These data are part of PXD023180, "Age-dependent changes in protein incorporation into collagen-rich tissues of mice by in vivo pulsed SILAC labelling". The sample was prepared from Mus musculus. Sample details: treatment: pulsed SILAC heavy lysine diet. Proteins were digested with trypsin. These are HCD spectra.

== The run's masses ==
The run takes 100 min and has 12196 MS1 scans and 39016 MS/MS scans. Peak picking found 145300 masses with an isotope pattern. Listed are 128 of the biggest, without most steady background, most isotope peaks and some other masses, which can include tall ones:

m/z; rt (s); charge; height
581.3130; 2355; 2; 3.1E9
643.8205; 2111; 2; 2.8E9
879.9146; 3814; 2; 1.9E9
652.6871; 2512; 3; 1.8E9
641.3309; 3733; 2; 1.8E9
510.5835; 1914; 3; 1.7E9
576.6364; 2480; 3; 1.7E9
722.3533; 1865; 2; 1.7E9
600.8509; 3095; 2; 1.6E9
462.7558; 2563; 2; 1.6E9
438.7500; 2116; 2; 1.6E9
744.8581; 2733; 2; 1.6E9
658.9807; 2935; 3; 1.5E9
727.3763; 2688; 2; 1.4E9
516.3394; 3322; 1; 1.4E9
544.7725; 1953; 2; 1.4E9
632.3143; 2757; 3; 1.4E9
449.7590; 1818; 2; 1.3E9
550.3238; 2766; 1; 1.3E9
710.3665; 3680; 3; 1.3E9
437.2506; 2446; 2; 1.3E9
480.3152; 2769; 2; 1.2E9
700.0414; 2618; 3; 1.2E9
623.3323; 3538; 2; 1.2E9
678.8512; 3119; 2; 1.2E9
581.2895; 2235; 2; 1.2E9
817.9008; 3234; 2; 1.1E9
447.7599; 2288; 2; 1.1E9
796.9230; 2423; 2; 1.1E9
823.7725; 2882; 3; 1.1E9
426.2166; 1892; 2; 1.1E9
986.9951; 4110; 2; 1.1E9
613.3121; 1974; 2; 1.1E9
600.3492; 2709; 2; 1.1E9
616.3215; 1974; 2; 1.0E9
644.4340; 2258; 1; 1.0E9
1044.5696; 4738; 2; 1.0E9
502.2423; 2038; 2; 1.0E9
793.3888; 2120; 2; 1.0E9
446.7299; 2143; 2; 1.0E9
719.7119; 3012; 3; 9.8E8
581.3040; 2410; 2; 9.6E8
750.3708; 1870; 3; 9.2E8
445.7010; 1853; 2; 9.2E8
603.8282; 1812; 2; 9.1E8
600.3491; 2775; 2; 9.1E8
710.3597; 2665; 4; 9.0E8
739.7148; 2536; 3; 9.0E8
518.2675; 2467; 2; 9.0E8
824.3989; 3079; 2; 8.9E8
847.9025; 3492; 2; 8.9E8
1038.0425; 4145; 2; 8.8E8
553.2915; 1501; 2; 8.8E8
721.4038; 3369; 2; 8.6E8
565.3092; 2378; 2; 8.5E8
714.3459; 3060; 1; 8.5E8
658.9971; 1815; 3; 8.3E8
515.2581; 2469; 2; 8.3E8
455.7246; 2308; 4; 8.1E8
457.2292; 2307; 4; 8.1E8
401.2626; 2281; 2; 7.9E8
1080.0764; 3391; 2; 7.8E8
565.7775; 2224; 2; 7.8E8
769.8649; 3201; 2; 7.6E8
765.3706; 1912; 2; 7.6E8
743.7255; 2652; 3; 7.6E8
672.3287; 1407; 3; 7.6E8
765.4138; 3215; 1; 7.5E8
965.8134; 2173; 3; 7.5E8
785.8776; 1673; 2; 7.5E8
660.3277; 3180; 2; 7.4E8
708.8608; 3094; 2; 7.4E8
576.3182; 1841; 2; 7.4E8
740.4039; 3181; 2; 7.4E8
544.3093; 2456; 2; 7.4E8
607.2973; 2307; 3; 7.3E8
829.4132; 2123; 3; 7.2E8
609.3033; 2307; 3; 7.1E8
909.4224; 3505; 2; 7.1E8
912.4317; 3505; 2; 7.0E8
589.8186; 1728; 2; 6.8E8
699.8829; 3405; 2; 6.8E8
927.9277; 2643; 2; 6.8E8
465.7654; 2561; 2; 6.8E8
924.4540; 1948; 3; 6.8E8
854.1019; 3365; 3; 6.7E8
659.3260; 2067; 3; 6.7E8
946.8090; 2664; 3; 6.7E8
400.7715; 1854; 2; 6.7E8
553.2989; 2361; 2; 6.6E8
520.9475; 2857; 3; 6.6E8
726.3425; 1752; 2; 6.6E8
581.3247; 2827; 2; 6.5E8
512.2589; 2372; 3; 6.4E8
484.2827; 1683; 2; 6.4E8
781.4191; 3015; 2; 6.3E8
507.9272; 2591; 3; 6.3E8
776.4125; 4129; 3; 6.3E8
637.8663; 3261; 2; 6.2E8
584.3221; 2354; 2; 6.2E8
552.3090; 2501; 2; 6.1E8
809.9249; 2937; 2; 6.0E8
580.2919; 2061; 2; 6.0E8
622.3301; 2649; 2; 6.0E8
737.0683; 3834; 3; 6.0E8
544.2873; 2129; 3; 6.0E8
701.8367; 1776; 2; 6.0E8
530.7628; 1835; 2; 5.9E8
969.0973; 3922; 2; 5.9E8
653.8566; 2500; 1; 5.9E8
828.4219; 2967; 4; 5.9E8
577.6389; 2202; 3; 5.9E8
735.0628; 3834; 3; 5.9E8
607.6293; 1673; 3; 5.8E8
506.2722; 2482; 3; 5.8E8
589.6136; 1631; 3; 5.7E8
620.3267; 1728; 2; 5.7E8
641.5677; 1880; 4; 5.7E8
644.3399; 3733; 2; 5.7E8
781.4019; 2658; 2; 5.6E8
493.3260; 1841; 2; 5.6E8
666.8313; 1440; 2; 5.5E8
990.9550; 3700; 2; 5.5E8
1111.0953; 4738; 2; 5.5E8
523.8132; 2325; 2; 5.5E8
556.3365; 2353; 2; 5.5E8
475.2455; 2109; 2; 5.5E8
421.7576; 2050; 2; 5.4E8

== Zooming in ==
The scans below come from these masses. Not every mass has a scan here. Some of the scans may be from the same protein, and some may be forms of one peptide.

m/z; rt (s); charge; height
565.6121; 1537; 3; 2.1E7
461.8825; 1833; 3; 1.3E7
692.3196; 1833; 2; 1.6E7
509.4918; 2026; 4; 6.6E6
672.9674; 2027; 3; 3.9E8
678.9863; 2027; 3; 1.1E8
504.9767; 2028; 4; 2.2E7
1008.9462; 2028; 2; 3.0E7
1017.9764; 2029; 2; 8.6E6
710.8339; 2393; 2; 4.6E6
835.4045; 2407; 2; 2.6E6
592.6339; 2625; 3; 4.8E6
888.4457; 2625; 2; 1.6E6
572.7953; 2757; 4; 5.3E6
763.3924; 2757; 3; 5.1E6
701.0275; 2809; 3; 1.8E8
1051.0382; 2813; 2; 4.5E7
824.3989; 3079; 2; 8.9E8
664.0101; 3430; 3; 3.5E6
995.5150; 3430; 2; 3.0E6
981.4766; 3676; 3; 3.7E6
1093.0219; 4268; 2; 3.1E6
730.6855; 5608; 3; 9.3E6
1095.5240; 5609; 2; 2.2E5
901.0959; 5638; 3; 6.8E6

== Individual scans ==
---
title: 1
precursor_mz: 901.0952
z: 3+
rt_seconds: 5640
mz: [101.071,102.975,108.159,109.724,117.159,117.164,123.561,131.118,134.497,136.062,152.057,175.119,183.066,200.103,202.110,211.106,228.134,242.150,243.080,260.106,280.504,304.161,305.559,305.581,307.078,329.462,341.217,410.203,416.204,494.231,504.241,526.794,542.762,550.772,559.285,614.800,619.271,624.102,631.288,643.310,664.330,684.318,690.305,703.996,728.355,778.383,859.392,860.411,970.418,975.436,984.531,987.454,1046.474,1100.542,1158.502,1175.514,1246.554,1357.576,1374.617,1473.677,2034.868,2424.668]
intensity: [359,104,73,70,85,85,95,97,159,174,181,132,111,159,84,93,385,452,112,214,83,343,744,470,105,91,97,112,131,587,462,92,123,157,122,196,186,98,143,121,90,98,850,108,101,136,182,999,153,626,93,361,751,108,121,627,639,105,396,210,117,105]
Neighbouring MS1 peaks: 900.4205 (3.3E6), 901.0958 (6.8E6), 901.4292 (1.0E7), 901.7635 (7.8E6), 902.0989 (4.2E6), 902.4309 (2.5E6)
Annotation:
m/z 101.071: immonium Q
m/z 175.119: y(1)
m/z 200.103: internal QA
m/z 228.134: internal QV
m/z 242.150: internal LQ
m/z 243.080: b(2)-NH3
m/z 260.106: b(2)
m/z 304.161: y(2)
m/z 341.217: internal LQV
m/z 494.231: b(8)^2
m/z 504.241: y(4)
m/z 550.772: b(9)^2
m/z 614.800: b(10)^2
m/z 619.271: y(5)
m/z 631.288: b(5)
m/z 664.330: b(11)^2
m/z 690.305: y(6)
m/z 859.392: b(7)
m/z 860.411: y(8)
m/z 970.418: b(8)-NH3
m/z 975.436: y(9)
m/z 987.454: b(8)
m/z 1046.474: y(10)
m/z 1100.542: b(9)
m/z 1158.502: y(11)-NH3
m/z 1175.514: y(11)
m/z 1246.554: y(12)
m/z 1357.576: y(13)-NH3
m/z 1374.617: y(13)
m/z 1473.677: y(14)
Top candidate: MQEKNDLQLQVQAEADGLADAEER
Conf.: 0.99
Protein: Myosin-4 (Myh4, Q5SX39)

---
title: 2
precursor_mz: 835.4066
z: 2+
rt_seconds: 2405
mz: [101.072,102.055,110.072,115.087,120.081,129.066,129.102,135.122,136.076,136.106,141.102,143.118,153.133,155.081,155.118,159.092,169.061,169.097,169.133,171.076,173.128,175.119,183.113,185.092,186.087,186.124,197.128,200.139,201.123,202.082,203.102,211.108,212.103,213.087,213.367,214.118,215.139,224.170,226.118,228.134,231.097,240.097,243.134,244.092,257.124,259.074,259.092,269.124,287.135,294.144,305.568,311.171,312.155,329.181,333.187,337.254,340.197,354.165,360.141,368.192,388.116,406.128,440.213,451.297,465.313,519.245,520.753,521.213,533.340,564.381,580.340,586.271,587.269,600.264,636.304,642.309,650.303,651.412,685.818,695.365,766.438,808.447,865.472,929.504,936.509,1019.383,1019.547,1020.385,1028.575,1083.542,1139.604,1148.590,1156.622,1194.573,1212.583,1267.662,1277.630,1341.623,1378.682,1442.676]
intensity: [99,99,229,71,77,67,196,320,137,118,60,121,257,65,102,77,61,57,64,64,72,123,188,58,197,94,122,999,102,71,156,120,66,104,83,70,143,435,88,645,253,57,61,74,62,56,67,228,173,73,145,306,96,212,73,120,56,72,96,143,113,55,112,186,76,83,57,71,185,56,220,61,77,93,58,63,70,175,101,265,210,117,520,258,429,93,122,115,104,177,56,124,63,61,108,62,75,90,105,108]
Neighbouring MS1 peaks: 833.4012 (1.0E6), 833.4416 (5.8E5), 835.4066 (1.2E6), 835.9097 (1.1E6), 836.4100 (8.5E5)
Annotation:
m/z 101.072: internal AG-CO
m/z 102.055: immonium E
m/z 129.066: internal AG
m/z 135.122: y(1)-H2O
m/z 136.106: y(1)-NH3
m/z 153.133: y(1)
m/z 197.128: internal LT-H2O
m/z 200.139: a(2)
m/z 203.102: internal TE-CO
m/z 211.108: b(2)-NH3
m/z 213.087: internal TE-H2O
m/z 215.139: internal LT
m/z 224.170: y(2)
m/z 228.134: b(2)
m/z 231.097: internal TE
m/z 244.092: internal EN
m/z 259.092: internal EE
m/z 311.171: b(3)-H2O
m/z 312.155: b(3)-NH3
m/z 329.181: b(3)
m/z 337.254: y(3)
m/z 360.141: internal TEE
m/z 388.116: internal EEM[Oxidation]-H2O
m/z 406.128: internal EEM[Oxidation]
m/z 440.213: b(4)-H2O
m/z 451.297: y(4)
m/z 580.340: y(5)
m/z 587.269: b(5)
m/z 695.365: y(6)
m/z 808.447: y(7)
m/z 865.472: y(8)
m/z 936.509: y(9)
m/z 1019.547: y(10)-CH4SO
m/z 1083.542: y(10)
m/z 1148.590: y(11)-CH4SO
m/z 1194.573: y(11)-H2O
m/z 1212.583: y(11)
m/z 1277.630: y(12)-CH4SO
m/z 1341.623: y(12)
m/z 1378.682: y(13)-CH4SO
m/z 1442.676: y(13)
Top candidate: NLTEEM[Oxidation]AGLDENIAK[Label:13C(6)]
Conf.: 0.99
Protein: Myosin-4 (Myh4, Q5SX39) (or a close relative)

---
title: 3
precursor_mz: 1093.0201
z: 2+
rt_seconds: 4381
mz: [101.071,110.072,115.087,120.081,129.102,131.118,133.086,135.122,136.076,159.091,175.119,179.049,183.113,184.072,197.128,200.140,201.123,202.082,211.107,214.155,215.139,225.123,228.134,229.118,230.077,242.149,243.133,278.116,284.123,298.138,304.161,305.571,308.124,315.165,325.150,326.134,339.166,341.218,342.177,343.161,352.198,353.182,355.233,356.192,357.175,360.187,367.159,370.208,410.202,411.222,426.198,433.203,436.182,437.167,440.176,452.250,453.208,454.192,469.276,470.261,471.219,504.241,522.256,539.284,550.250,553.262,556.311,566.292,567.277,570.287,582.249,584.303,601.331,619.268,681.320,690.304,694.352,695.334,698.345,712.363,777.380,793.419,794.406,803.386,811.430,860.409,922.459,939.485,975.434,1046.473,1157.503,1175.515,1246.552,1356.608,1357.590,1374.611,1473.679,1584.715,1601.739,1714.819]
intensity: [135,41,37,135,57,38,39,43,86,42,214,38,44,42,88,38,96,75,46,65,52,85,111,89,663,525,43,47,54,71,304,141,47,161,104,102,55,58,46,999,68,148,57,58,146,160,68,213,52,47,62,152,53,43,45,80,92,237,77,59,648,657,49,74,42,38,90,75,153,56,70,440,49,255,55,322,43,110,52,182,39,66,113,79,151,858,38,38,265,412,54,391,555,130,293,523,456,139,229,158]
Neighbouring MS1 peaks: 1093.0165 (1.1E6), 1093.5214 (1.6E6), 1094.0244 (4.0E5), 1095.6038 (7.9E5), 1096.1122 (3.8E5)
Against scan 1, this peptide measures about 516.24 Da lighter. Recurring here: scan 1's y(6), y(8), y(9), y(10), y(11), y(12), y(13) and y(14). Shifted by that mass: scan 1's b(7) to 343.161 (b(3) here), b(8) to 471.219 (b(4) here), b(9) to 584.303 (b(5) here).
Annotation:
m/z 101.071: immonium Q
m/z 175.119: y(1)
m/z 200.140: internal QV-CO
m/z 201.123: internal DL-CO
m/z 202.082: a(2)
m/z 214.155: internal LQ-CO
m/z 228.134: internal QV
m/z 229.118: internal DL
m/z 230.077: b(2)
m/z 242.149: internal LQ
m/z 304.161: y(2)
m/z 315.165: a(3)
m/z 325.150: b(3)-H2O
m/z 326.134: b(3)-NH3
m/z 341.218: internal LQV
m/z 343.161: b(3)
m/z 355.233: internal LQL
m/z 356.192: internal QVQ
m/z 357.175: internal DLQ
m/z 370.208: internal QLQ
m/z 433.203: y(3)
m/z 453.208: b(4)-H2O
m/z 454.192: b(4)-NH3
m/z 469.276: internal QLQV
m/z 470.261: internal DLQL
m/z 471.219: b(4)
m/z 504.241: y(4)
m/z 556.311: a(5)
m/z 566.292: b(5)-H2O
m/z 567.277: b(5)-NH3
m/z 584.303: b(5)
m/z 619.268: y(5)
m/z 690.304: y(6)
m/z 694.352: b(6)-H2O
m/z 695.334: b(6)-NH3
m/z 712.363: b(6)
m/z 793.419: b(7)-H2O
m/z 794.406: b(7)-NH3
m/z 803.386: y(7)
m/z 811.430: b(7)
m/z 860.409: y(8)
m/z 922.459: b(8)-NH3
m/z 939.485: b(8)
m/z 975.434: y(9)
m/z 1046.473: y(10)
m/z 1157.503: y(11)-H2O
m/z 1175.515: y(11)
m/z 1246.552: y(12)
m/z 1356.608: y(13)-H2O
m/z 1357.590: y(13)-NH3
m/z 1374.611: y(13)
m/z 1473.679: y(14)
m/z 1584.715: y(15)-NH3
m/z 1601.739: y(15)
m/z 1714.819: y(16)
Top candidate: NDLQLQVQAEADGLADAEER
Conf.: 0.99
Protein: Myosin-4 (Myh4, Q5SX39)

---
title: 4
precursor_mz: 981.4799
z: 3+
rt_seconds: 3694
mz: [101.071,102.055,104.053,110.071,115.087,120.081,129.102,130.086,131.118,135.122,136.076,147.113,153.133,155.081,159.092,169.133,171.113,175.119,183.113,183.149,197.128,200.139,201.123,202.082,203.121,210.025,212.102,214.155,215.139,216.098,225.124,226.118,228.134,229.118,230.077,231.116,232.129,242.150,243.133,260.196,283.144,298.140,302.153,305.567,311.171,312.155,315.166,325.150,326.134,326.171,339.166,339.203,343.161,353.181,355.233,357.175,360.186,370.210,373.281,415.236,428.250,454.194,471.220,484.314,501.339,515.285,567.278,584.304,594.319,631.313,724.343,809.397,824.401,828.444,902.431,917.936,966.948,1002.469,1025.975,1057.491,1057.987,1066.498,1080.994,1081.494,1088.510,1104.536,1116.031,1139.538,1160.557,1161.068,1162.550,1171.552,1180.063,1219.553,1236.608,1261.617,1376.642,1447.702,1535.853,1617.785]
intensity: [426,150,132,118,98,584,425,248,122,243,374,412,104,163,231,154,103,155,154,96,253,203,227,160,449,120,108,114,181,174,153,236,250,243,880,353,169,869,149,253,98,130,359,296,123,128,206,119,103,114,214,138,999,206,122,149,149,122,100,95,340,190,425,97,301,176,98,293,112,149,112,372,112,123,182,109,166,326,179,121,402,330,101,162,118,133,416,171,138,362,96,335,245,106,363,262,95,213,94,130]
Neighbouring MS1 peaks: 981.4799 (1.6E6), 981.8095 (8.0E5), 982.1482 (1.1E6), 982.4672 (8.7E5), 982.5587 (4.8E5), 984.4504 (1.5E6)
Compared with scan 3, the neutral mass is about 757.39 Da heavier. Shared peaks include scan 3's b(2), b(3), b(4) and b(5). Moved by the same mass: that scan's y(4) to 1261.617 (y(10) here), y(5) to 1376.642 (y(11) here), y(8) to 1617.785 (y(14) here).
Annotation:
m/z 101.071: immonium Q
m/z 102.055: immonium E
m/z 129.102: y(1)-H2O
m/z 130.086: y(1)-NH3
m/z 147.113: y(1)
m/z 171.113: internal GL
m/z 200.139: internal QV-CO
m/z 201.123: internal DL-CO
m/z 202.082: a(2)
m/z 214.155: internal LQ-CO
m/z 228.134: internal QV
m/z 229.118: internal DL
m/z 230.077: b(2)
m/z 242.150: internal LQ
m/z 260.196: y(2)
m/z 315.166: a(3)
m/z 325.150: b(3)-H2O
m/z 326.134: b(3)-NH3
m/z 343.161: b(3)
m/z 355.233: internal LQL
m/z 357.175: internal DLQ
m/z 370.210: internal QLQ
m/z 373.281: y(3)
m/z 454.194: b(4)-NH3
m/z 471.220: b(4)
m/z 484.314: y(4)-NH3
m/z 501.339: y(4)
m/z 567.278: b(5)-NH3
m/z 584.304: b(5)
m/z 631.313: y(10)^2
m/z 724.343: y(12)^2
m/z 809.397: y(14)^2
m/z 902.431: y(16)^2
m/z 966.948: y(17)^2
m/z 1002.469: y(18)^2
m/z 1057.491: y(19)-H2O^2
m/z 1057.987: y(19)-NH3^2
m/z 1066.498: y(19)^2
m/z 1116.031: y(20)^2
m/z 1171.552: y(21)-NH3^2
m/z 1180.063: y(21)^2
m/z 1236.608: y(22)^2
m/z 1261.617: y(10)
m/z 1376.642: y(11)
m/z 1617.785: y(14)
Top candidate: NDLQLQVQAEADGLADAEERC[Carbamidomethyl]DQLIK
Conf.: 0.99
Protein: Myosin-4 (Myh4, Q5SX39)

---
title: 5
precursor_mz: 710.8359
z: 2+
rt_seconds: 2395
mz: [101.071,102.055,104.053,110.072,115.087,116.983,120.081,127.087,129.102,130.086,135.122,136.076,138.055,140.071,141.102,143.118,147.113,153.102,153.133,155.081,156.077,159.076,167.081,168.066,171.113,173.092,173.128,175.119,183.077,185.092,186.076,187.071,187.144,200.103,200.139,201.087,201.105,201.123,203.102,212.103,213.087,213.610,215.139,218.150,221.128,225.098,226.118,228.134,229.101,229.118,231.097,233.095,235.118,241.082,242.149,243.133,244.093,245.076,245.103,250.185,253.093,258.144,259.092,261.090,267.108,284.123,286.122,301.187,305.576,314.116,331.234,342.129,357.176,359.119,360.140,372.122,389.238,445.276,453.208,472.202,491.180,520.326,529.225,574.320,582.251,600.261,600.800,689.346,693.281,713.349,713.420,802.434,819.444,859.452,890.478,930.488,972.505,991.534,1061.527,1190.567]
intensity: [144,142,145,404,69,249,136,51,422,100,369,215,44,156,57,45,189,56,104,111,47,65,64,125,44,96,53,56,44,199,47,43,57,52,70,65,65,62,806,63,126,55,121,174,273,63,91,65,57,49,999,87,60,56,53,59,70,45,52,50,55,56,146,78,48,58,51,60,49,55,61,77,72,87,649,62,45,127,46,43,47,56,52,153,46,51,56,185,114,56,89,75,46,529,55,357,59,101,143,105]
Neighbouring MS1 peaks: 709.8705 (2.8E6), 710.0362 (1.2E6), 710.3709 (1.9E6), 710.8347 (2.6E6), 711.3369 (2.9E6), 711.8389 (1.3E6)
Annotation:
m/z 102.055: immonium E
m/z 104.053: immonium M
m/z 129.102: y(1)-H2O
m/z 130.086: y(1)-NH3
m/z 143.118: internal GL-CO
m/z 147.113: y(1)
m/z 171.113: internal GL
m/z 200.139: y(2)-H2O
m/z 201.123: y(2)-NH3
m/z 203.102: a(2)
m/z 213.087: b(2)-H2O
m/z 218.150: y(2)
m/z 228.134: internal NI
m/z 229.118: internal LD
m/z 231.097: b(2)
m/z 233.095: internal EM-CO
m/z 241.082: internal EE-H2O
m/z 242.149: internal AGL
m/z 244.093: internal EN
m/z 245.076: internal DE
m/z 259.092: internal EE
m/z 261.090: internal EM
m/z 331.234: y(3)
m/z 342.129: b(3)-H2O
m/z 357.176: internal ENI
m/z 359.119: internal DEN
m/z 360.140: b(3)
m/z 445.276: y(4)
m/z 472.202: internal LDEN
m/z 491.180: b(4)
m/z 574.320: y(5)
m/z 689.346: y(6)
m/z 802.434: y(7)
m/z 859.452: y(8)
m/z 930.488: y(9)
m/z 1061.527: y(10)
m/z 1190.567: y(11)
Top candidate: TEEMAGLDENIAK
Conf.: 0.99
Protein: Myosin-4 (Myh4, Q5SX39) (or a close relative)

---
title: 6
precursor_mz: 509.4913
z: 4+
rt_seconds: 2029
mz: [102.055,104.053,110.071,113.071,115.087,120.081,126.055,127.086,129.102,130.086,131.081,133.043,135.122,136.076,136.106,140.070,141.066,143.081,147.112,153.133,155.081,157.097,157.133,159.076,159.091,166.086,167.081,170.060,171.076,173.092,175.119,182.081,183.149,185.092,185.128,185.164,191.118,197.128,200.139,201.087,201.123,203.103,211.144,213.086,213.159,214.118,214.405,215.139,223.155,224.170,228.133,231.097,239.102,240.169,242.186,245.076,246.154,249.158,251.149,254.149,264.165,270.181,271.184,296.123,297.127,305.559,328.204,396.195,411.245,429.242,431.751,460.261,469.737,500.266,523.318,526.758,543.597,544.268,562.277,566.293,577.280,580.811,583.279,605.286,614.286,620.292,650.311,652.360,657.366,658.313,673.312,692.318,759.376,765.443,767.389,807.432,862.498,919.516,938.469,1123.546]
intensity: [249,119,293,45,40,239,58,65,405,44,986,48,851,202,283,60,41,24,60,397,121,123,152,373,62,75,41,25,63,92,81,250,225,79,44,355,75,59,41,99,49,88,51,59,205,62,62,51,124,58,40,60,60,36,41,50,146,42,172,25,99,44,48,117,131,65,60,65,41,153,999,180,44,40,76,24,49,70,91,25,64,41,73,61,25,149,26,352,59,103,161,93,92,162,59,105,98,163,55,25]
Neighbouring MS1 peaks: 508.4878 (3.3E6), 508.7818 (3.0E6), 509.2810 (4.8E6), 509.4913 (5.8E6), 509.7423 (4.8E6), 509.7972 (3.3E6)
Annotation:
m/z 102.055: immonium E
m/z 104.053: immonium M
m/z 120.081: immonium F
m/z 131.081: a(2)
m/z 135.122: y(1)-H2O
m/z 136.106: y(1)-NH3
m/z 141.066: b(2)-H2O
m/z 153.133: y(1)
m/z 159.076: b(2)
m/z 264.165: y(2)-H2O
m/z 429.242: y(3)
m/z 469.737: y(7)^2
m/z 526.758: y(8)^2
m/z 544.268: y(4)
m/z 562.277: y(9)^2
m/z 583.279: y(14)^3
m/z 673.312: y(5)
m/z 692.318: y(11)^2
m/z 759.376: y(12)^2
m/z 807.432: y(6)
m/z 938.469: y(7)
m/z 1123.546: y(9)
Top candidate: SAETEK[Label:13C(6)]EMANMK[Label:13C(6)]EDFEK[Label:13C(6)]
Conf.: 0.99
Protein: Myosin-4 (Myh4, Q5SX39)

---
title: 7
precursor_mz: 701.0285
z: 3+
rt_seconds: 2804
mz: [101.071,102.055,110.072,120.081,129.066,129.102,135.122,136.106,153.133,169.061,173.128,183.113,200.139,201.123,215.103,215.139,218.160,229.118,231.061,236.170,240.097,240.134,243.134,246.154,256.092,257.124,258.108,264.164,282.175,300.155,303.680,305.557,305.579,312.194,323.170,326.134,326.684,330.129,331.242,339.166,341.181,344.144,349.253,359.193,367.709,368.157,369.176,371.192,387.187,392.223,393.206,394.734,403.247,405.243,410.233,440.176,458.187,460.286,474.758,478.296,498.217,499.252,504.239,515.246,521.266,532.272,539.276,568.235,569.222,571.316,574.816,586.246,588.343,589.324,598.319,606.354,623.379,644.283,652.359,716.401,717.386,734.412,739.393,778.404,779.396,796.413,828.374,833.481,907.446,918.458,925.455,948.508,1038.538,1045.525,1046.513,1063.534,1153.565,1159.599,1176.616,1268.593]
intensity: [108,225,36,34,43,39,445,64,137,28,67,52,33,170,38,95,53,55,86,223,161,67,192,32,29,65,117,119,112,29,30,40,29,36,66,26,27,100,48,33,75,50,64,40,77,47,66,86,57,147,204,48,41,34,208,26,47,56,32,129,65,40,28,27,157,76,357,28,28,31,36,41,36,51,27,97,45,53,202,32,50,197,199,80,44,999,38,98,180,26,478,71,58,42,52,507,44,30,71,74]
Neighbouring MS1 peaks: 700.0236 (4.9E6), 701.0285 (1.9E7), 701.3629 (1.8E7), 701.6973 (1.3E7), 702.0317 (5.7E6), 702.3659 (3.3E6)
Annotation:
m/z 101.071: immonium Q
m/z 102.055: immonium E
m/z 135.122: y(1)-H2O
m/z 136.106: y(1)-NH3
m/z 153.133: y(1)
m/z 173.128: internal SL-CO
m/z 183.113: internal SL-H2O
m/z 201.123: internal SL
m/z 215.103: internal VD
m/z 215.139: internal LE-CO
m/z 218.160: b(2)-H2O
m/z 229.118: internal DL
m/z 231.061: internal DD
m/z 236.170: b(2)
m/z 240.097: internal EQ-H2O
m/z 243.134: internal LE
m/z 257.124: internal QQ
m/z 258.108: internal EQ
m/z 264.164: y(2)-H2O
m/z 282.175: y(2)
m/z 300.155: internal LEG
m/z 303.680: b(5)^2
m/z 326.684: y(5)^2
m/z 330.129: internal VDD
m/z 331.242: b(3)-H2O
m/z 344.144: internal DDL
m/z 349.253: b(3)
m/z 359.193: b(6)-NH3^2
m/z 367.709: b(6)^2
m/z 371.192: internal LEQ
m/z 387.187: internal LEGS
m/z 392.223: y(3)-H2O
m/z 393.206: y(3)-NH3
m/z 410.233: y(3)
m/z 458.187: internal QVDD
m/z 460.286: b(4)-H2O
m/z 474.758: b(8)^2
m/z 478.296: b(4)
m/z 499.252: internal LEQQ
m/z 521.266: y(4)-H2O
m/z 532.272: b(9)^2
m/z 539.276: y(4)
m/z 588.343: b(5)-H2O
m/z 589.324: b(5)-NH3
m/z 606.354: b(5)
m/z 652.359: y(5)
m/z 716.401: b(6)-H2O
m/z 717.386: b(6)-NH3
m/z 734.412: b(6)
m/z 739.393: y(6)
m/z 778.404: y(7)-H2O
m/z 796.413: y(7)
m/z 833.481: b(7)
m/z 907.446: y(8)-H2O
m/z 925.455: y(8)
m/z 948.508: b(8)
m/z 1038.538: y(9)
m/z 1045.525: b(9)-H2O
m/z 1046.513: b(9)-NH3
m/z 1063.534: b(9)
m/z 1153.565: y(10)
m/z 1159.599: b(10)-NH3
m/z 1176.616: b(10)
m/z 1268.593: y(11)
Top candidate: TK[Label:13C(6)]LEQQVDDLEGSLEQEK[Label:13C(6)]
Conf.: 0.99
Protein: Myosin-4 (Myh4, Q5SX39) (or a close relative)

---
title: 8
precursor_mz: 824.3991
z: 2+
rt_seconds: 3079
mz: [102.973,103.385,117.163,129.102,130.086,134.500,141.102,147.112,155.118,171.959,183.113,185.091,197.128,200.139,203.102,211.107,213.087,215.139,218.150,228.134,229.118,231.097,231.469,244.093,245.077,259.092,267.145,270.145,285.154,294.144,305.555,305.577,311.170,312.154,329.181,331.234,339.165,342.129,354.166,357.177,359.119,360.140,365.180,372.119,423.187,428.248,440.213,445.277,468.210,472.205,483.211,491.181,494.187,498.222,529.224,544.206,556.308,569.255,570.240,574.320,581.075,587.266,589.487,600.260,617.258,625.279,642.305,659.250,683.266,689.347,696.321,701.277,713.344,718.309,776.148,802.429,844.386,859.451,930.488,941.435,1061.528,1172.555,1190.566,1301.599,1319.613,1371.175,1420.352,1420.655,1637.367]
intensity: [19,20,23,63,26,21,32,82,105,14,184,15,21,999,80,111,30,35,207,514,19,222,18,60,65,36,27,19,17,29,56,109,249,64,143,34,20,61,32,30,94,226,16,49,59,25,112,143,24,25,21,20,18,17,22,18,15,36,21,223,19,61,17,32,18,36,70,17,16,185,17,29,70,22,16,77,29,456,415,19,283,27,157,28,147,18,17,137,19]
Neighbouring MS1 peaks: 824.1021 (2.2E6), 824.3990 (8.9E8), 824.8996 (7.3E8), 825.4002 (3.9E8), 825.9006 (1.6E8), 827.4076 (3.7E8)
Relative to scan 5, the neutral mass is about 227.13 Da heavier. The peaks in common include scan 5's y(4), y(5), y(6), y(7), y(8), y(9), y(10) and y(11). Moved by the same mass: that scan's b(3) to 587.266 (b(5) here), b(4) to 718.309 (b(6) here).
Annotation:
m/z 129.102: y(1)-H2O
m/z 130.086: y(1)-NH3
m/z 147.112: y(1)
m/z 197.128: internal LT-H2O
m/z 200.139: a(2)
m/z 203.102: internal TE-CO
m/z 211.107: b(2)-NH3
m/z 213.087: internal TE-H2O
m/z 215.139: internal LT
m/z 218.150: y(2)
m/z 228.134: b(2)
m/z 229.118: internal LD
m/z 231.097: internal TE
m/z 244.093: internal EN
m/z 245.077: internal DE
m/z 259.092: internal EE
m/z 311.170: b(3)-H2O
m/z 312.154: b(3)-NH3
m/z 329.181: b(3)
m/z 331.234: y(3)
m/z 339.165: internal ENI-H2O
m/z 342.129: internal TEE-H2O
m/z 357.177: internal ENI
m/z 359.119: internal DEN
m/z 360.140: internal TEE
m/z 428.248: y(4)-NH3
m/z 440.213: b(4)-H2O
m/z 445.277: y(4)
m/z 472.205: internal LDEN
m/z 491.181: internal TEEM
m/z 556.308: y(5)-H2O
m/z 569.255: b(5)-H2O
m/z 570.240: b(5)-NH3
m/z 574.320: y(5)
m/z 587.266: b(5)
m/z 689.347: y(6)
m/z 701.277: b(6)-NH3
m/z 718.309: b(6)
m/z 802.429: y(7)
m/z 859.451: y(8)
m/z 930.488: y(9)
m/z 941.435: b(9)-H2O
m/z 1061.528: y(10)
m/z 1172.555: y(11)-H2O
m/z 1190.566: y(11)
m/z 1301.599: y(12)-H2O
m/z 1319.613: y(12)
m/z 1420.655: y(13)
Top candidate: NLTEEMAGLDENIAK
Conf.: 0.99
Protein: Myosin-4 (Myh4, Q5SX39) (or a close relative)

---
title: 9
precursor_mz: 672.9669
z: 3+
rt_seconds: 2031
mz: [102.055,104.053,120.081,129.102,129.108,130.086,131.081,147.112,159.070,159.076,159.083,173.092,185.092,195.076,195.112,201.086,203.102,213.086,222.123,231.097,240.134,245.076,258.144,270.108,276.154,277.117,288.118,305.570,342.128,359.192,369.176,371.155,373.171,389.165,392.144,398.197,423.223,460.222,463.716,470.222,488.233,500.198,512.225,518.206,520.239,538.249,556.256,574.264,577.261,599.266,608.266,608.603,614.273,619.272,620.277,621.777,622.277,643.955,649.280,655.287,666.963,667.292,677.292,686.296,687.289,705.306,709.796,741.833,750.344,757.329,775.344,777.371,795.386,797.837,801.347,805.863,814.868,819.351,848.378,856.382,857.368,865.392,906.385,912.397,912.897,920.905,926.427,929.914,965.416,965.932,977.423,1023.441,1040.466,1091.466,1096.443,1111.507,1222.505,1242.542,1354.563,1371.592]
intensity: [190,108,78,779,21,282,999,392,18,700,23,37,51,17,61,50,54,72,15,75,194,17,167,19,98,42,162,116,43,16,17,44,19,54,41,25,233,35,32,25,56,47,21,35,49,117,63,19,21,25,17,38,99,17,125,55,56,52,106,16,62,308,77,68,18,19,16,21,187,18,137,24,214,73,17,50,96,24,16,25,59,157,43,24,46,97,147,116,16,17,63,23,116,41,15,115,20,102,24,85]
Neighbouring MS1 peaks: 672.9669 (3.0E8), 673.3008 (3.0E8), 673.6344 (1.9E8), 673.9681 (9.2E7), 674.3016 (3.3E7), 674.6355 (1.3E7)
Compared with scan 6, the neutral mass is about 18.06 Da lighter. The peaks in common include that scan's b(2). Shifted by that mass, divided by the ion's charge: scan 6's y(12)^2 to 750.344, y(14)^3 to 577.261.
Annotation:
m/z 102.055: immonium E
m/z 104.053: immonium M
m/z 120.081: immonium F
m/z 129.102: y(1)-H2O
m/z 130.086: y(1)-NH3
m/z 131.081: a(2)
m/z 147.112: y(1)
m/z 159.076: b(2)
m/z 173.092: internal AE-CO
m/z 201.086: internal AE
m/z 203.102: internal ET-CO
m/z 213.086: internal ET-H2O
m/z 231.097: internal ET
m/z 245.076: internal ED
m/z 258.144: y(2)-H2O
m/z 270.108: b(3)-H2O
m/z 276.154: y(2)
m/z 277.117: internal FE
m/z 288.118: b(3)
m/z 359.192: internal TEK
m/z 371.155: b(4)-H2O
m/z 373.171: internal KED
m/z 389.165: b(4)
m/z 392.144: internal EDF
m/z 398.197: y(6)^2
m/z 423.223: y(3)
m/z 460.222: internal KEMA
m/z 463.716: y(7)^2
m/z 488.233: internal ETEK
m/z 500.198: b(5)-H2O
m/z 512.225: y(8)-NH3^2
m/z 518.206: b(5)
m/z 520.239: y(4)-H2O
m/z 538.249: y(4)
m/z 556.256: y(9)^2
m/z 577.261: y(14)^3
m/z 620.277: y(15)^3
m/z 621.777: y(10)^2
m/z 622.277: y(10)^2 M+1
m/z 643.955: y(16)^3
m/z 649.280: y(5)-H2O
m/z 666.963: precursor-H2O^3
m/z 667.292: y(5)
m/z 677.292: y(11)-H2O^2
m/z 686.296: y(11)^2
m/z 741.833: y(12)-NH3^2
m/z 750.344: y(12)^2
m/z 757.329: b(7)-H2O
m/z 775.344: b(7)
m/z 777.371: y(6)-H2O
m/z 795.386: y(6)
m/z 797.837: b(14)^2
m/z 805.863: y(13)-H2O^2
m/z 814.868: y(13)^2
m/z 856.382: y(14)-H2O^2
m/z 865.392: y(14)^2
m/z 906.385: b(8)
m/z 920.905: y(15)-H2O^2
m/z 926.427: y(7)
m/z 929.914: y(15)^2
m/z 977.423: b(9)
m/z 1023.441: y(8)-NH3
m/z 1040.466: y(8)
m/z 1091.466: b(10)
m/z 1111.507: y(9)
m/z 1222.505: b(11)
m/z 1242.542: y(10)
m/z 1354.563: y(11)-NH3
m/z 1371.592: y(11)
Top candidate: SAETEKEMANMKEDFEK
Conf.: 0.99
Protein: Myosin-4 (Myh4, Q5SX39)

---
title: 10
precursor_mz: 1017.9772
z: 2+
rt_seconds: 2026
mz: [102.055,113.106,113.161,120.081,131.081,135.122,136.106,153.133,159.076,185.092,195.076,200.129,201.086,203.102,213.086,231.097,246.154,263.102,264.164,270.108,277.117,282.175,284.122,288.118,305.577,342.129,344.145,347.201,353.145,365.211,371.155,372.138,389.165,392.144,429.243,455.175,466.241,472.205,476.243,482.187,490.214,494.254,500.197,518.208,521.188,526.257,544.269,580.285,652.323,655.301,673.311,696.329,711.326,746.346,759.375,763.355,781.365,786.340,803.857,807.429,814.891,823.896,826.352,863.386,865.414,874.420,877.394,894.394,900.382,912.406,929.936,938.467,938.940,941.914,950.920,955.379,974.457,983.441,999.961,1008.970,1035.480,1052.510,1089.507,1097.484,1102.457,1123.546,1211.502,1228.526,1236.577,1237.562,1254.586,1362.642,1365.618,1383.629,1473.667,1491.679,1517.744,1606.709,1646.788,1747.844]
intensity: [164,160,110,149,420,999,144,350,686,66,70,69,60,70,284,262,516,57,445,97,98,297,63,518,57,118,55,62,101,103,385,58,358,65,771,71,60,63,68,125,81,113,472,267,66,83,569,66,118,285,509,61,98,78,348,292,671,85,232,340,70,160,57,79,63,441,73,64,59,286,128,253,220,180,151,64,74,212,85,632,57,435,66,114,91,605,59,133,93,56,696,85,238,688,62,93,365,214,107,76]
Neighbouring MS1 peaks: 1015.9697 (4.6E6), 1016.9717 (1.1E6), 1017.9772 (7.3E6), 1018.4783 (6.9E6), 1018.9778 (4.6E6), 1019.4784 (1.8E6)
The same neutral mass as scan 6, in a different charge state and at about the same time. Shared peaks include that scan's y(1), y(3), y(4), y(5), y(6), y(7), y(9) and y(12)^2.
Annotation:
m/z 102.055: immonium E
m/z 120.081: immonium F
m/z 131.081: a(2)
m/z 135.122: y(1)-H2O
m/z 136.106: y(1)-NH3
m/z 153.133: y(1)
m/z 159.076: b(2)
m/z 201.086: internal AE
m/z 203.102: internal ET-CO
m/z 213.086: internal ET-H2O
m/z 231.097: internal ET
m/z 263.102: internal DF
m/z 264.164: y(2)-H2O
m/z 270.108: b(3)-H2O
m/z 277.117: internal FE
m/z 282.175: y(2)
m/z 288.118: b(3)
m/z 347.201: internal TEK[Label:13C(6)]-H2O
m/z 365.211: internal TEK[Label:13C(6)]
m/z 371.155: b(4)-H2O
m/z 389.165: b(4)
m/z 392.144: internal EDF
m/z 429.243: y(3)
m/z 466.241: internal K[Label:13C(6)]EMA
m/z 490.214: a(5)
m/z 494.254: internal ETEK[Label:13C(6)]
m/z 500.197: b(5)-H2O
m/z 518.208: b(5)
m/z 521.188: internal EDFE
m/z 526.257: y(4)-H2O
m/z 544.269: y(4)
m/z 652.323: b(6)
m/z 655.301: y(5)-H2O
m/z 673.311: y(5)
m/z 746.346: b(13)^2
m/z 759.375: y(12)^2
m/z 763.355: b(7)-H2O
m/z 781.365: b(7)
m/z 803.857: b(14)^2
m/z 807.429: y(6)
m/z 814.891: y(13)-H2O^2
m/z 823.896: y(13)^2
m/z 865.414: y(14)-H2O^2
m/z 874.420: y(14)^2
m/z 877.394: b(15)^2
m/z 894.394: b(8)-H2O
m/z 912.406: b(8)
m/z 929.936: y(15)-H2O^2
m/z 938.467: y(7)
m/z 938.940: y(15)^2
m/z 941.914: b(16)^2
m/z 974.457: y(16)^2
m/z 983.441: b(9)
m/z 1008.970: precursor-H2O^2
m/z 1035.480: y(8)-NH3
m/z 1052.510: y(8)
m/z 1097.484: b(10)
m/z 1123.546: y(9)
m/z 1211.502: b(11)-NH3
m/z 1228.526: b(11)
m/z 1236.577: y(10)-H2O
m/z 1237.562: y(10)-NH3
m/z 1254.586: y(10)
m/z 1362.642: b(12)
m/z 1365.618: y(11)-H2O
m/z 1383.629: y(11)
m/z 1473.667: b(13)-H2O
m/z 1491.679: b(13)
m/z 1517.744: y(12)
m/z 1606.709: b(14)
m/z 1646.788: y(13)
m/z 1747.844: y(14)
Top candidate: SAETEK[Label:13C(6)]EMANMK[Label:13C(6)]EDFEK[Label:13C(6)]
Conf.: 0.99
Protein: Myosin-4 (Myh4, Q5SX39)

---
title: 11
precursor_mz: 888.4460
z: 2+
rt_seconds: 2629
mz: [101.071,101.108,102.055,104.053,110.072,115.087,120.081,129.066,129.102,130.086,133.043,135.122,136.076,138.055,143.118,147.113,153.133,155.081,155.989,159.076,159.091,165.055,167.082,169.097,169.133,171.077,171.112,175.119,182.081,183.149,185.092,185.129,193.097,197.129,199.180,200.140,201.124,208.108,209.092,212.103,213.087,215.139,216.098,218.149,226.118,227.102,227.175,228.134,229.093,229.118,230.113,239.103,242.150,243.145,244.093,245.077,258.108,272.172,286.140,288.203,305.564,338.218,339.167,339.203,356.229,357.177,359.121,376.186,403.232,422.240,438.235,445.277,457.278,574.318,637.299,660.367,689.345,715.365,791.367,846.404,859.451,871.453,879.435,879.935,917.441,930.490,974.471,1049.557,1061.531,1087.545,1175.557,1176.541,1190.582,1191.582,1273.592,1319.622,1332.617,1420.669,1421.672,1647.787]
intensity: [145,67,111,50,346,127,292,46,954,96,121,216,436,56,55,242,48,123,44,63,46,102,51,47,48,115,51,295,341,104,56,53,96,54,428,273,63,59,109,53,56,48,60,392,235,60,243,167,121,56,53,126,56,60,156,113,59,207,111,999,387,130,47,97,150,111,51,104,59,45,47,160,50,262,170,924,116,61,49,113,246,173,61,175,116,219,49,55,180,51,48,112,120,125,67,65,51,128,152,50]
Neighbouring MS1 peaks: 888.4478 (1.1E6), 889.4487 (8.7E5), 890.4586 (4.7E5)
Against scan 8, the neutral mass is about 128.09 Da heavier. Recurring here: that scan's y(5), y(6), y(8), y(9), y(10), y(11), y(12) and y(13). Shifted by that mass: scan 8's b(2) to 356.229 (b(3) here), b(3) to 457.278 (b(4) here), b(5) to 715.365 (b(6) here), b(6) to 846.404 (b(7) here).
Annotation:
m/z 101.108: a(1)
m/z 102.055: immonium E
m/z 104.053: immonium M
m/z 129.102: y(1)-H2O
m/z 130.086: y(1)-NH3
m/z 147.113: y(1)
m/z 200.140: y(2)-H2O
m/z 201.124: y(2)-NH3
m/z 218.149: y(2)
m/z 226.118: b(2)-NH3
m/z 242.150: internal AGL
m/z 243.145: b(2)
m/z 286.140: internal GLD
m/z 338.218: b(3)-H2O
m/z 339.167: internal ENI-H2O
m/z 339.203: b(3)-NH3
m/z 356.229: b(3)
m/z 357.177: internal ENI
m/z 359.121: internal DEN
m/z 445.277: y(4)
m/z 457.278: b(4)
m/z 574.318: y(5)
m/z 689.345: y(6)
m/z 715.365: b(6)
m/z 846.404: b(7)
m/z 859.451: y(8)
m/z 879.435: precursor-H2O^2
m/z 879.935: precursor-NH3^2
m/z 917.441: b(8)
m/z 930.490: y(9)
m/z 974.471: b(9)
m/z 1061.531: y(10)
m/z 1087.545: b(10)
m/z 1190.582: y(11)
m/z 1191.582: y(11) M+1
m/z 1319.622: y(12)
m/z 1420.669: y(13)
m/z 1421.672: y(13) M+1
m/z 1647.787: y(15)
Top candidate: KNLTEEMAGLDENIAK
Conf.: 0.99
Protein: Myosin-4 (Myh4, Q5SX39) (or a close relative)

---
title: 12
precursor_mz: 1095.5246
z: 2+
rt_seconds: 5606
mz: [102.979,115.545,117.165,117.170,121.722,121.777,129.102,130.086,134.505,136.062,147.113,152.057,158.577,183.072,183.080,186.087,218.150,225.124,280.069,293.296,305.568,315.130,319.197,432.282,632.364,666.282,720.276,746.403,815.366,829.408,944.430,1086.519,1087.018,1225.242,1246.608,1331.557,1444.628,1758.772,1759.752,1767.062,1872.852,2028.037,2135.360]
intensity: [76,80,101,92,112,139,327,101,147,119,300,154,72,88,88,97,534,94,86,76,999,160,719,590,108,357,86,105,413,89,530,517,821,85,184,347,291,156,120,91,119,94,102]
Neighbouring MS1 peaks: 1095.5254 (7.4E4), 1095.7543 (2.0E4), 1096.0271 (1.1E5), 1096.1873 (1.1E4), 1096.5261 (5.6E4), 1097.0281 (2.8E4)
Annotation:
m/z 129.102: y(1)-H2O
m/z 130.086: y(1)-NH3
m/z 147.113: y(1)
m/z 186.087: internal NA
m/z 218.150: y(2)
m/z 225.124: b(2)-H2O
m/z 315.130: internal NAE
m/z 319.197: y(3)
m/z 432.282: y(4)
m/z 632.364: y(6)
m/z 666.282: b(11)^2
m/z 746.403: y(7)
m/z 815.366: b(14)^2
m/z 829.408: b(7)
m/z 944.430: b(8)
m/z 1086.519: precursor-H2O^2
m/z 1087.018: precursor-NH3^2
m/z 1246.608: y(11)
m/z 1331.557: b(11)
m/z 1758.772: b(15)
Top candidate: ELTERAEDEEEINAELTAK
Conf.: 0.99
Protein: Myosin-4 (Myh4, Q5SX39)

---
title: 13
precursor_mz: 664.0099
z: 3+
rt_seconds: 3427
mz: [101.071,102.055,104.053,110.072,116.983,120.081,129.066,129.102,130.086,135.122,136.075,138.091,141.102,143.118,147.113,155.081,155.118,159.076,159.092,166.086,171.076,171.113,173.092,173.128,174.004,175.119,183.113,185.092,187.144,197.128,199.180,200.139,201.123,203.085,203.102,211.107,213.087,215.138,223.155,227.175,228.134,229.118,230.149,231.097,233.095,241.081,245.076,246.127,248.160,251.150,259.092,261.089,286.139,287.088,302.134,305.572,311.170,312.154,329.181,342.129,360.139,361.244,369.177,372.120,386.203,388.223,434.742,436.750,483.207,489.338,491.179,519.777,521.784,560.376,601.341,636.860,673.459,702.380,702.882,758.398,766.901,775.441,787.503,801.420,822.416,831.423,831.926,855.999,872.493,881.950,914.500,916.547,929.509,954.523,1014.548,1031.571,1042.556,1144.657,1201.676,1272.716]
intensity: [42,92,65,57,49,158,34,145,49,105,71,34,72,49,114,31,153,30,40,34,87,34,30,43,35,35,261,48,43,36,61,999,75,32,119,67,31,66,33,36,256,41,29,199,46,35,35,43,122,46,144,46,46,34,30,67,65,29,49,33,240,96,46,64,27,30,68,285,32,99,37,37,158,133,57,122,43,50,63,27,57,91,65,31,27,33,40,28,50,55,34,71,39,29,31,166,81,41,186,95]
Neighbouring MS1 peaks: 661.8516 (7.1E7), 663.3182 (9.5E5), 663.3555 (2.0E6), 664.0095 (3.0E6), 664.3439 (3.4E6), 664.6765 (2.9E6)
Relative to scan 8, this peptide measures about 342.22 Da heavier. Recurring here: scan 8's b(2), b(3) and y(1). Shifted by that mass: scan 8's y(2) to 560.376 (y(5) here), y(3) to 673.459 (y(6) here), y(4) to 787.503 (y(7) here), y(5) to 916.547 (y(8) here), y(6) to 1031.571 (y(9) here).
Annotation:
m/z 101.071: internal AG-CO
m/z 102.055: immonium E
m/z 104.053: immonium M
m/z 129.066: internal AG
m/z 129.102: y(1)-H2O
m/z 130.086: y(1)-NH3
m/z 143.118: internal GL-CO
m/z 147.113: y(1)
m/z 171.113: internal GL
m/z 187.144: internal LT-CO
m/z 197.128: internal LT-H2O
m/z 200.139: a(2)
m/z 201.123: internal LD-CO
m/z 203.085: internal MA
m/z 203.102: internal TE-CO
m/z 211.107: b(2)-NH3
m/z 213.087: internal TE-H2O
m/z 215.138: internal LT
m/z 228.134: b(2)
m/z 229.118: internal LD
m/z 230.149: y(2)-H2O
m/z 231.097: internal TE
m/z 233.095: internal EM-CO
m/z 241.081: internal EE-H2O
m/z 245.076: internal DE
m/z 248.160: y(2)
m/z 259.092: internal EE
m/z 261.089: internal EM
m/z 286.139: internal GLD
m/z 311.170: b(3)-H2O
m/z 312.154: b(3)-NH3
m/z 329.181: b(3)
m/z 342.129: internal TEE-H2O
m/z 360.139: internal TEE
m/z 361.244: y(3)
m/z 489.338: y(4)
m/z 491.179: internal TEEM
m/z 560.376: y(5)
m/z 601.341: y(11)^2
m/z 636.860: y(12)^2
m/z 673.459: y(6)
m/z 702.380: y(13)^2
m/z 702.882: y(13)^2 M+1
m/z 766.901: y(14)^2
m/z 787.503: y(7)
m/z 822.416: y(15)-H2O^2
m/z 831.423: y(15)^2
m/z 831.926: y(15)^2 M+1
m/z 881.950: y(16)^2
m/z 916.547: y(8)
m/z 1014.548: y(9)-NH3
m/z 1031.571: y(9)
m/z 1144.657: y(10)
m/z 1201.676: y(11)
m/z 1272.716: y(12)
Top candidate: NLTEEMAGLDENIAKLTK
Conf.: 0.99
Protein: Myosin-4 (Myh4, Q5SX39) (or a close relative)

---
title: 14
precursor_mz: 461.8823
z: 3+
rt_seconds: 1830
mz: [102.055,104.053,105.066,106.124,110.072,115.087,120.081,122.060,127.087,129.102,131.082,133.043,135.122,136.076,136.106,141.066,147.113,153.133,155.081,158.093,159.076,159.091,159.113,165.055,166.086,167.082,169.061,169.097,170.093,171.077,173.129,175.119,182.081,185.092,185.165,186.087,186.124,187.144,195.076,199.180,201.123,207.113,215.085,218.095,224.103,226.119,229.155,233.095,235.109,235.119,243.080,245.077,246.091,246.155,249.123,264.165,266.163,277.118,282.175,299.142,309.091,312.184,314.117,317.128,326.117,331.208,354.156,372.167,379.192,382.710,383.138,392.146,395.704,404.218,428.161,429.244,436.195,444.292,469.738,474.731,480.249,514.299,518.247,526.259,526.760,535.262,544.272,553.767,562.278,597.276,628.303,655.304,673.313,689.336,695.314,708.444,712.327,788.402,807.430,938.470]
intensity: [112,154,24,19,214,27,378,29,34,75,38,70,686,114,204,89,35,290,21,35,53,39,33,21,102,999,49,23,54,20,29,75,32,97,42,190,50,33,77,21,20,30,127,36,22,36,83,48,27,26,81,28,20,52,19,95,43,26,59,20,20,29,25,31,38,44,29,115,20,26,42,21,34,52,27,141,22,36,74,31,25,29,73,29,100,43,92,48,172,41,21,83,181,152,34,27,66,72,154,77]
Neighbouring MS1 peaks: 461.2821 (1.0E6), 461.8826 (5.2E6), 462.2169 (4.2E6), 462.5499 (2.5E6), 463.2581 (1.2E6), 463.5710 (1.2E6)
Compared with scan 6, the neutral mass is about 651.31 Da lighter. Recurring here: that scan's y(3), y(4), y(5), y(6), y(7), y(7)^2, y(8)^2 and y(9)^2.
Annotation:
m/z 102.055: a(1)
m/z 104.053: immonium M
m/z 120.081: immonium F
m/z 135.122: y(1)-H2O
m/z 136.106: y(1)-NH3
m/z 153.133: y(1)
m/z 233.095: a(2)
m/z 243.080: b(2)-H2O
m/z 264.165: y(2)-H2O
m/z 282.175: y(2)
m/z 314.117: b(3)-H2O
m/z 317.128: internal MAN
m/z 379.192: internal K[Label:13C(6)]ED
m/z 392.146: internal EDF
m/z 395.704: y(6)-NH3^2
m/z 404.218: y(6)^2
m/z 428.161: b(4)-H2O
m/z 429.244: y(3)
m/z 469.738: y(7)^2
m/z 518.247: y(8)-NH3^2
m/z 526.259: y(4)-H2O
m/z 526.760: y(8)^2
m/z 544.272: y(4)
m/z 553.767: y(9)-NH3^2
m/z 562.278: y(9)^2
m/z 655.304: y(5)-H2O
m/z 673.313: y(5)
m/z 807.430: y(6)
m/z 938.470: y(7)
Top candidate: EMANMK[Label:13C(6)]EDFEK[Label:13C(6)]
Conf.: 0.99
Protein: Myosin-4 (Myh4, Q5SX39)

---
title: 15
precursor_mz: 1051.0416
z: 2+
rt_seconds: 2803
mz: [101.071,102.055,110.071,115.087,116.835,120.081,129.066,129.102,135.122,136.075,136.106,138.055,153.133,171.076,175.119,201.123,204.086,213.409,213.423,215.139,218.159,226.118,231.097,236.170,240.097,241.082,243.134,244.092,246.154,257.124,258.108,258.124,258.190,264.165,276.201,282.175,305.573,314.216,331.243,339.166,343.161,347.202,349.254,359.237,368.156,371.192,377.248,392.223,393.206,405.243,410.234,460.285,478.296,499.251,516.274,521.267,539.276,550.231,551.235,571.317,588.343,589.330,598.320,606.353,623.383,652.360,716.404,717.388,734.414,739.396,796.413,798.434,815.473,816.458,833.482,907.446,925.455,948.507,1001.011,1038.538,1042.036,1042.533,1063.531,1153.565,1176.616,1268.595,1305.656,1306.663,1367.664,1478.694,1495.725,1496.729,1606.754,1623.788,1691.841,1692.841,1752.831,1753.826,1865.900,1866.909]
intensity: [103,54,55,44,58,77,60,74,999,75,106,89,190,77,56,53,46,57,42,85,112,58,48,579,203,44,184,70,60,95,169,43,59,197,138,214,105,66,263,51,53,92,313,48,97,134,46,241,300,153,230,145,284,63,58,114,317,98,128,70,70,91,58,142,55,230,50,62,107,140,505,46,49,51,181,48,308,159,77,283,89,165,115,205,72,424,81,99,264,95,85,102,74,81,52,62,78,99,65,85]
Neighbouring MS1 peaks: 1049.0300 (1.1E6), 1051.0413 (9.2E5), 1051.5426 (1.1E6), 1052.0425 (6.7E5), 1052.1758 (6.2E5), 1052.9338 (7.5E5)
The same neutral mass as scan 7, in a different charge state and at about the same time. Shared peaks include that scan's y(4), y(5), y(6), y(7), y(8), y(9), y(10) and y(11).
Annotation:
m/z 101.071: immonium Q
m/z 102.055: immonium E
m/z 135.122: y(1)-H2O
m/z 136.106: y(1)-NH3
m/z 153.133: y(1)
m/z 201.123: internal SL
m/z 215.139: internal LE-CO
m/z 218.159: b(2)-H2O
m/z 236.170: b(2)
m/z 240.097: internal EQ-H2O
m/z 243.134: internal LE
m/z 257.124: internal QQ
m/z 258.108: internal EQ
m/z 264.165: y(2)-H2O
m/z 282.175: y(2)
m/z 331.243: b(3)-H2O
m/z 343.161: internal QVD
m/z 349.254: b(3)
m/z 359.237: internal K[Label:13C(6)]LE-H2O
m/z 371.192: internal LEQ
m/z 377.248: internal K[Label:13C(6)]LE
m/z 392.223: y(3)-H2O
m/z 393.206: y(3)-NH3
m/z 410.234: y(3)
m/z 460.285: b(4)-H2O
m/z 478.296: b(4)
m/z 499.251: internal LEQQ
m/z 521.267: y(4)-H2O
m/z 539.276: y(4)
m/z 588.343: b(5)-H2O
m/z 589.330: b(5)-NH3
m/z 606.353: b(5)
m/z 652.360: y(5)
m/z 716.404: b(6)-H2O
m/z 717.388: b(6)-NH3
m/z 734.414: b(6)
m/z 739.396: y(6)
m/z 796.413: y(7)
m/z 815.473: b(7)-H2O
m/z 816.458: b(7)-NH3
m/z 833.482: b(7)
m/z 907.446: y(8)-H2O
m/z 925.455: y(8)
m/z 948.507: b(8)
m/z 1038.538: y(9)
m/z 1042.036: precursor-H2O^2
m/z 1042.533: precursor-NH3^2
m/z 1063.531: b(9)
m/z 1153.565: y(10)
m/z 1176.616: b(10)
m/z 1268.595: y(11)
m/z 1305.656: b(11)
m/z 1306.663: b(11) M+1
m/z 1367.664: y(12)
m/z 1478.694: y(13)-NH3
m/z 1495.725: y(13)
m/z 1496.729: y(13) M+1
m/z 1606.754: y(14)-NH3
m/z 1623.788: y(14)
m/z 1691.841: b(15)
m/z 1692.841: b(15) M+1
m/z 1752.831: y(15)
m/z 1753.826: y(15) M+1
m/z 1865.900: y(16)
m/z 1866.909: y(16) M+1
Top candidate: TK[Label:13C(6)]LEQQVDDLEGSLEQEK[Label:13C(6)]
Conf.: 0.99
Protein: Myosin-4 (Myh4, Q5SX39) (or a close relative)

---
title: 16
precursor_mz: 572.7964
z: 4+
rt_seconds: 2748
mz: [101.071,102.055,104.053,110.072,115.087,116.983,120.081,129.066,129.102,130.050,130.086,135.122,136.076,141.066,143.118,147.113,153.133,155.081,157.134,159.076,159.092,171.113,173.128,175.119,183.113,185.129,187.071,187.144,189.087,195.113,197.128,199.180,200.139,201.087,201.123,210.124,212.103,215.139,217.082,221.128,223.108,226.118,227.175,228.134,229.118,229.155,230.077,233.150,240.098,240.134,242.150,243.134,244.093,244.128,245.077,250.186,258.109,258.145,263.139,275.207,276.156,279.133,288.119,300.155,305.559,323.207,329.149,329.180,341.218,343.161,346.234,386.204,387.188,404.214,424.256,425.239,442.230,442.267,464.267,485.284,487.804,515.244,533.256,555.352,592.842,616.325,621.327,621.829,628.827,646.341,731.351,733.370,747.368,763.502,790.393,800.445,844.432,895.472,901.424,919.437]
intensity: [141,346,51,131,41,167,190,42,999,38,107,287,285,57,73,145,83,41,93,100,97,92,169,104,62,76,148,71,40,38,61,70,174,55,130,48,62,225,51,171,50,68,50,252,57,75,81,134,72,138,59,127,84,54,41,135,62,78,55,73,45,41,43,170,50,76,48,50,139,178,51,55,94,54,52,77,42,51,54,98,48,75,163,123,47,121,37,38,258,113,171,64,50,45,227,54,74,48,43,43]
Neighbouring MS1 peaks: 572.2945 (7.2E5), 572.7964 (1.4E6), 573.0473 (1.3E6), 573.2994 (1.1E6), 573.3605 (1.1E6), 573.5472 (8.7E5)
Annotation:
m/z 101.071: immonium Q
m/z 102.055: immonium E
m/z 129.102: y(1)-H2O
m/z 130.086: y(1)-NH3
m/z 147.113: y(1)
m/z 183.113: b(2)-NH3
m/z 200.139: b(2)
m/z 258.145: y(2)-H2O
m/z 276.156: y(2)
m/z 386.204: y(3)-H2O
m/z 387.188: y(3)-NH3
m/z 404.214: y(3)
m/z 464.267: b(8)^2
m/z 515.244: y(4)-H2O
m/z 533.256: y(4)
m/z 628.827: b(11)^2
m/z 646.341: y(5)
m/z 733.370: y(6)
m/z 790.393: y(7)
m/z 901.424: y(8)-H2O
m/z 919.437: y(8)
Top candidate: AKTKLEQQVDDLEGSLEQEK
Conf.: 0.99
Protein: Myosin-4 (Myh4, Q5SX39) (or a close relative)

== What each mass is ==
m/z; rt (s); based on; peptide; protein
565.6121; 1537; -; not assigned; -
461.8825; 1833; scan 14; EMANMK[Label:13C(6)]EDFEK[Label:13C(6)]; Myh4
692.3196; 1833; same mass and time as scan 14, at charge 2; EMANMK[Label:13C(6)]EDFEK[Label:13C(6)]; Myh4
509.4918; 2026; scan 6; SAETEK[Label:13C(6)]EMANMK[Label:13C(6)]EDFEK[Label:13C(6)]; Myh4
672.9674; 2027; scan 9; SAETEKEMANMKEDFEK; Myh4
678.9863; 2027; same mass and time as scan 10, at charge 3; SAETEK[Label:13C(6)]EMANMK[Label:13C(6)]EDFEK[Label:13C(6)]; Myh4
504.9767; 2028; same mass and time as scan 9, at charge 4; SAETEKEMANMKEDFEK; Myh4
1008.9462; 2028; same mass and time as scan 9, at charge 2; SAETEKEMANMKEDFEK; Myh4
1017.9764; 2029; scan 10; SAETEK[Label:13C(6)]EMANMK[Label:13C(6)]EDFEK[Label:13C(6)]; Myh4
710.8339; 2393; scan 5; TEEMAGLDENIAK; Myh4 (or a close relative)
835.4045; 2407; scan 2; NLTEEM[Oxidation]AGLDENIAK[Label:13C(6)]; Myh4 (or a close relative)
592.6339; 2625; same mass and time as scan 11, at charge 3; KNLTEEMAGLDENIAK; Myh4 (or a close relative)
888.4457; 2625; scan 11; KNLTEEMAGLDENIAK; Myh4 (or a close relative)
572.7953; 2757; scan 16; AKTKLEQQVDDLEGSLEQEK; Myh4 (or a close relative)
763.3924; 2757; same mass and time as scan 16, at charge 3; AKTKLEQQVDDLEGSLEQEK; Myh4 (or a close relative)
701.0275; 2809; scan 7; TK[Label:13C(6)]LEQQVDDLEGSLEQEK[Label:13C(6)]; Myh4 (or a close relative)
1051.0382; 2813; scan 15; TK[Label:13C(6)]LEQQVDDLEGSLEQEK[Label:13C(6)]; Myh4 (or a close relative)
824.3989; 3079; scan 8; NLTEEMAGLDENIAK; Myh4 (or a close relative)
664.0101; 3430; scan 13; NLTEEMAGLDENIAKLTK; Myh4 (or a close relative)
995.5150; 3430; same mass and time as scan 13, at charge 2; NLTEEMAGLDENIAKLTK; Myh4 (or a close relative)
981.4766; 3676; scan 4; NDLQLQVQAEADGLADAEERC[Carbamidomethyl]DQLIK; Myh4
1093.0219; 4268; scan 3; NDLQLQVQAEADGLADAEER; Myh4
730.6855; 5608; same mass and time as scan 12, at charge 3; ELTERAEDEEEINAELTAK; Myh4
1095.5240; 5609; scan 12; ELTERAEDEEEINAELTAK; Myh4
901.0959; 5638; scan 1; MQEKNDLQLQVQAEADGLADAEER; Myh4

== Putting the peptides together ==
- Scans 1, 2, 3, 4, 5, 6, 7, 8, 9, 10, 11, 12, 13, 14, 15 and 16: 12 peptides of Myosin-4 (Myh4, Q5SX39). These scans cover residues 846-862, 885-914, 925-943, 980-998 and 1027-1046 of its 1939 residues. 6 of the peptides could also come from a close relative.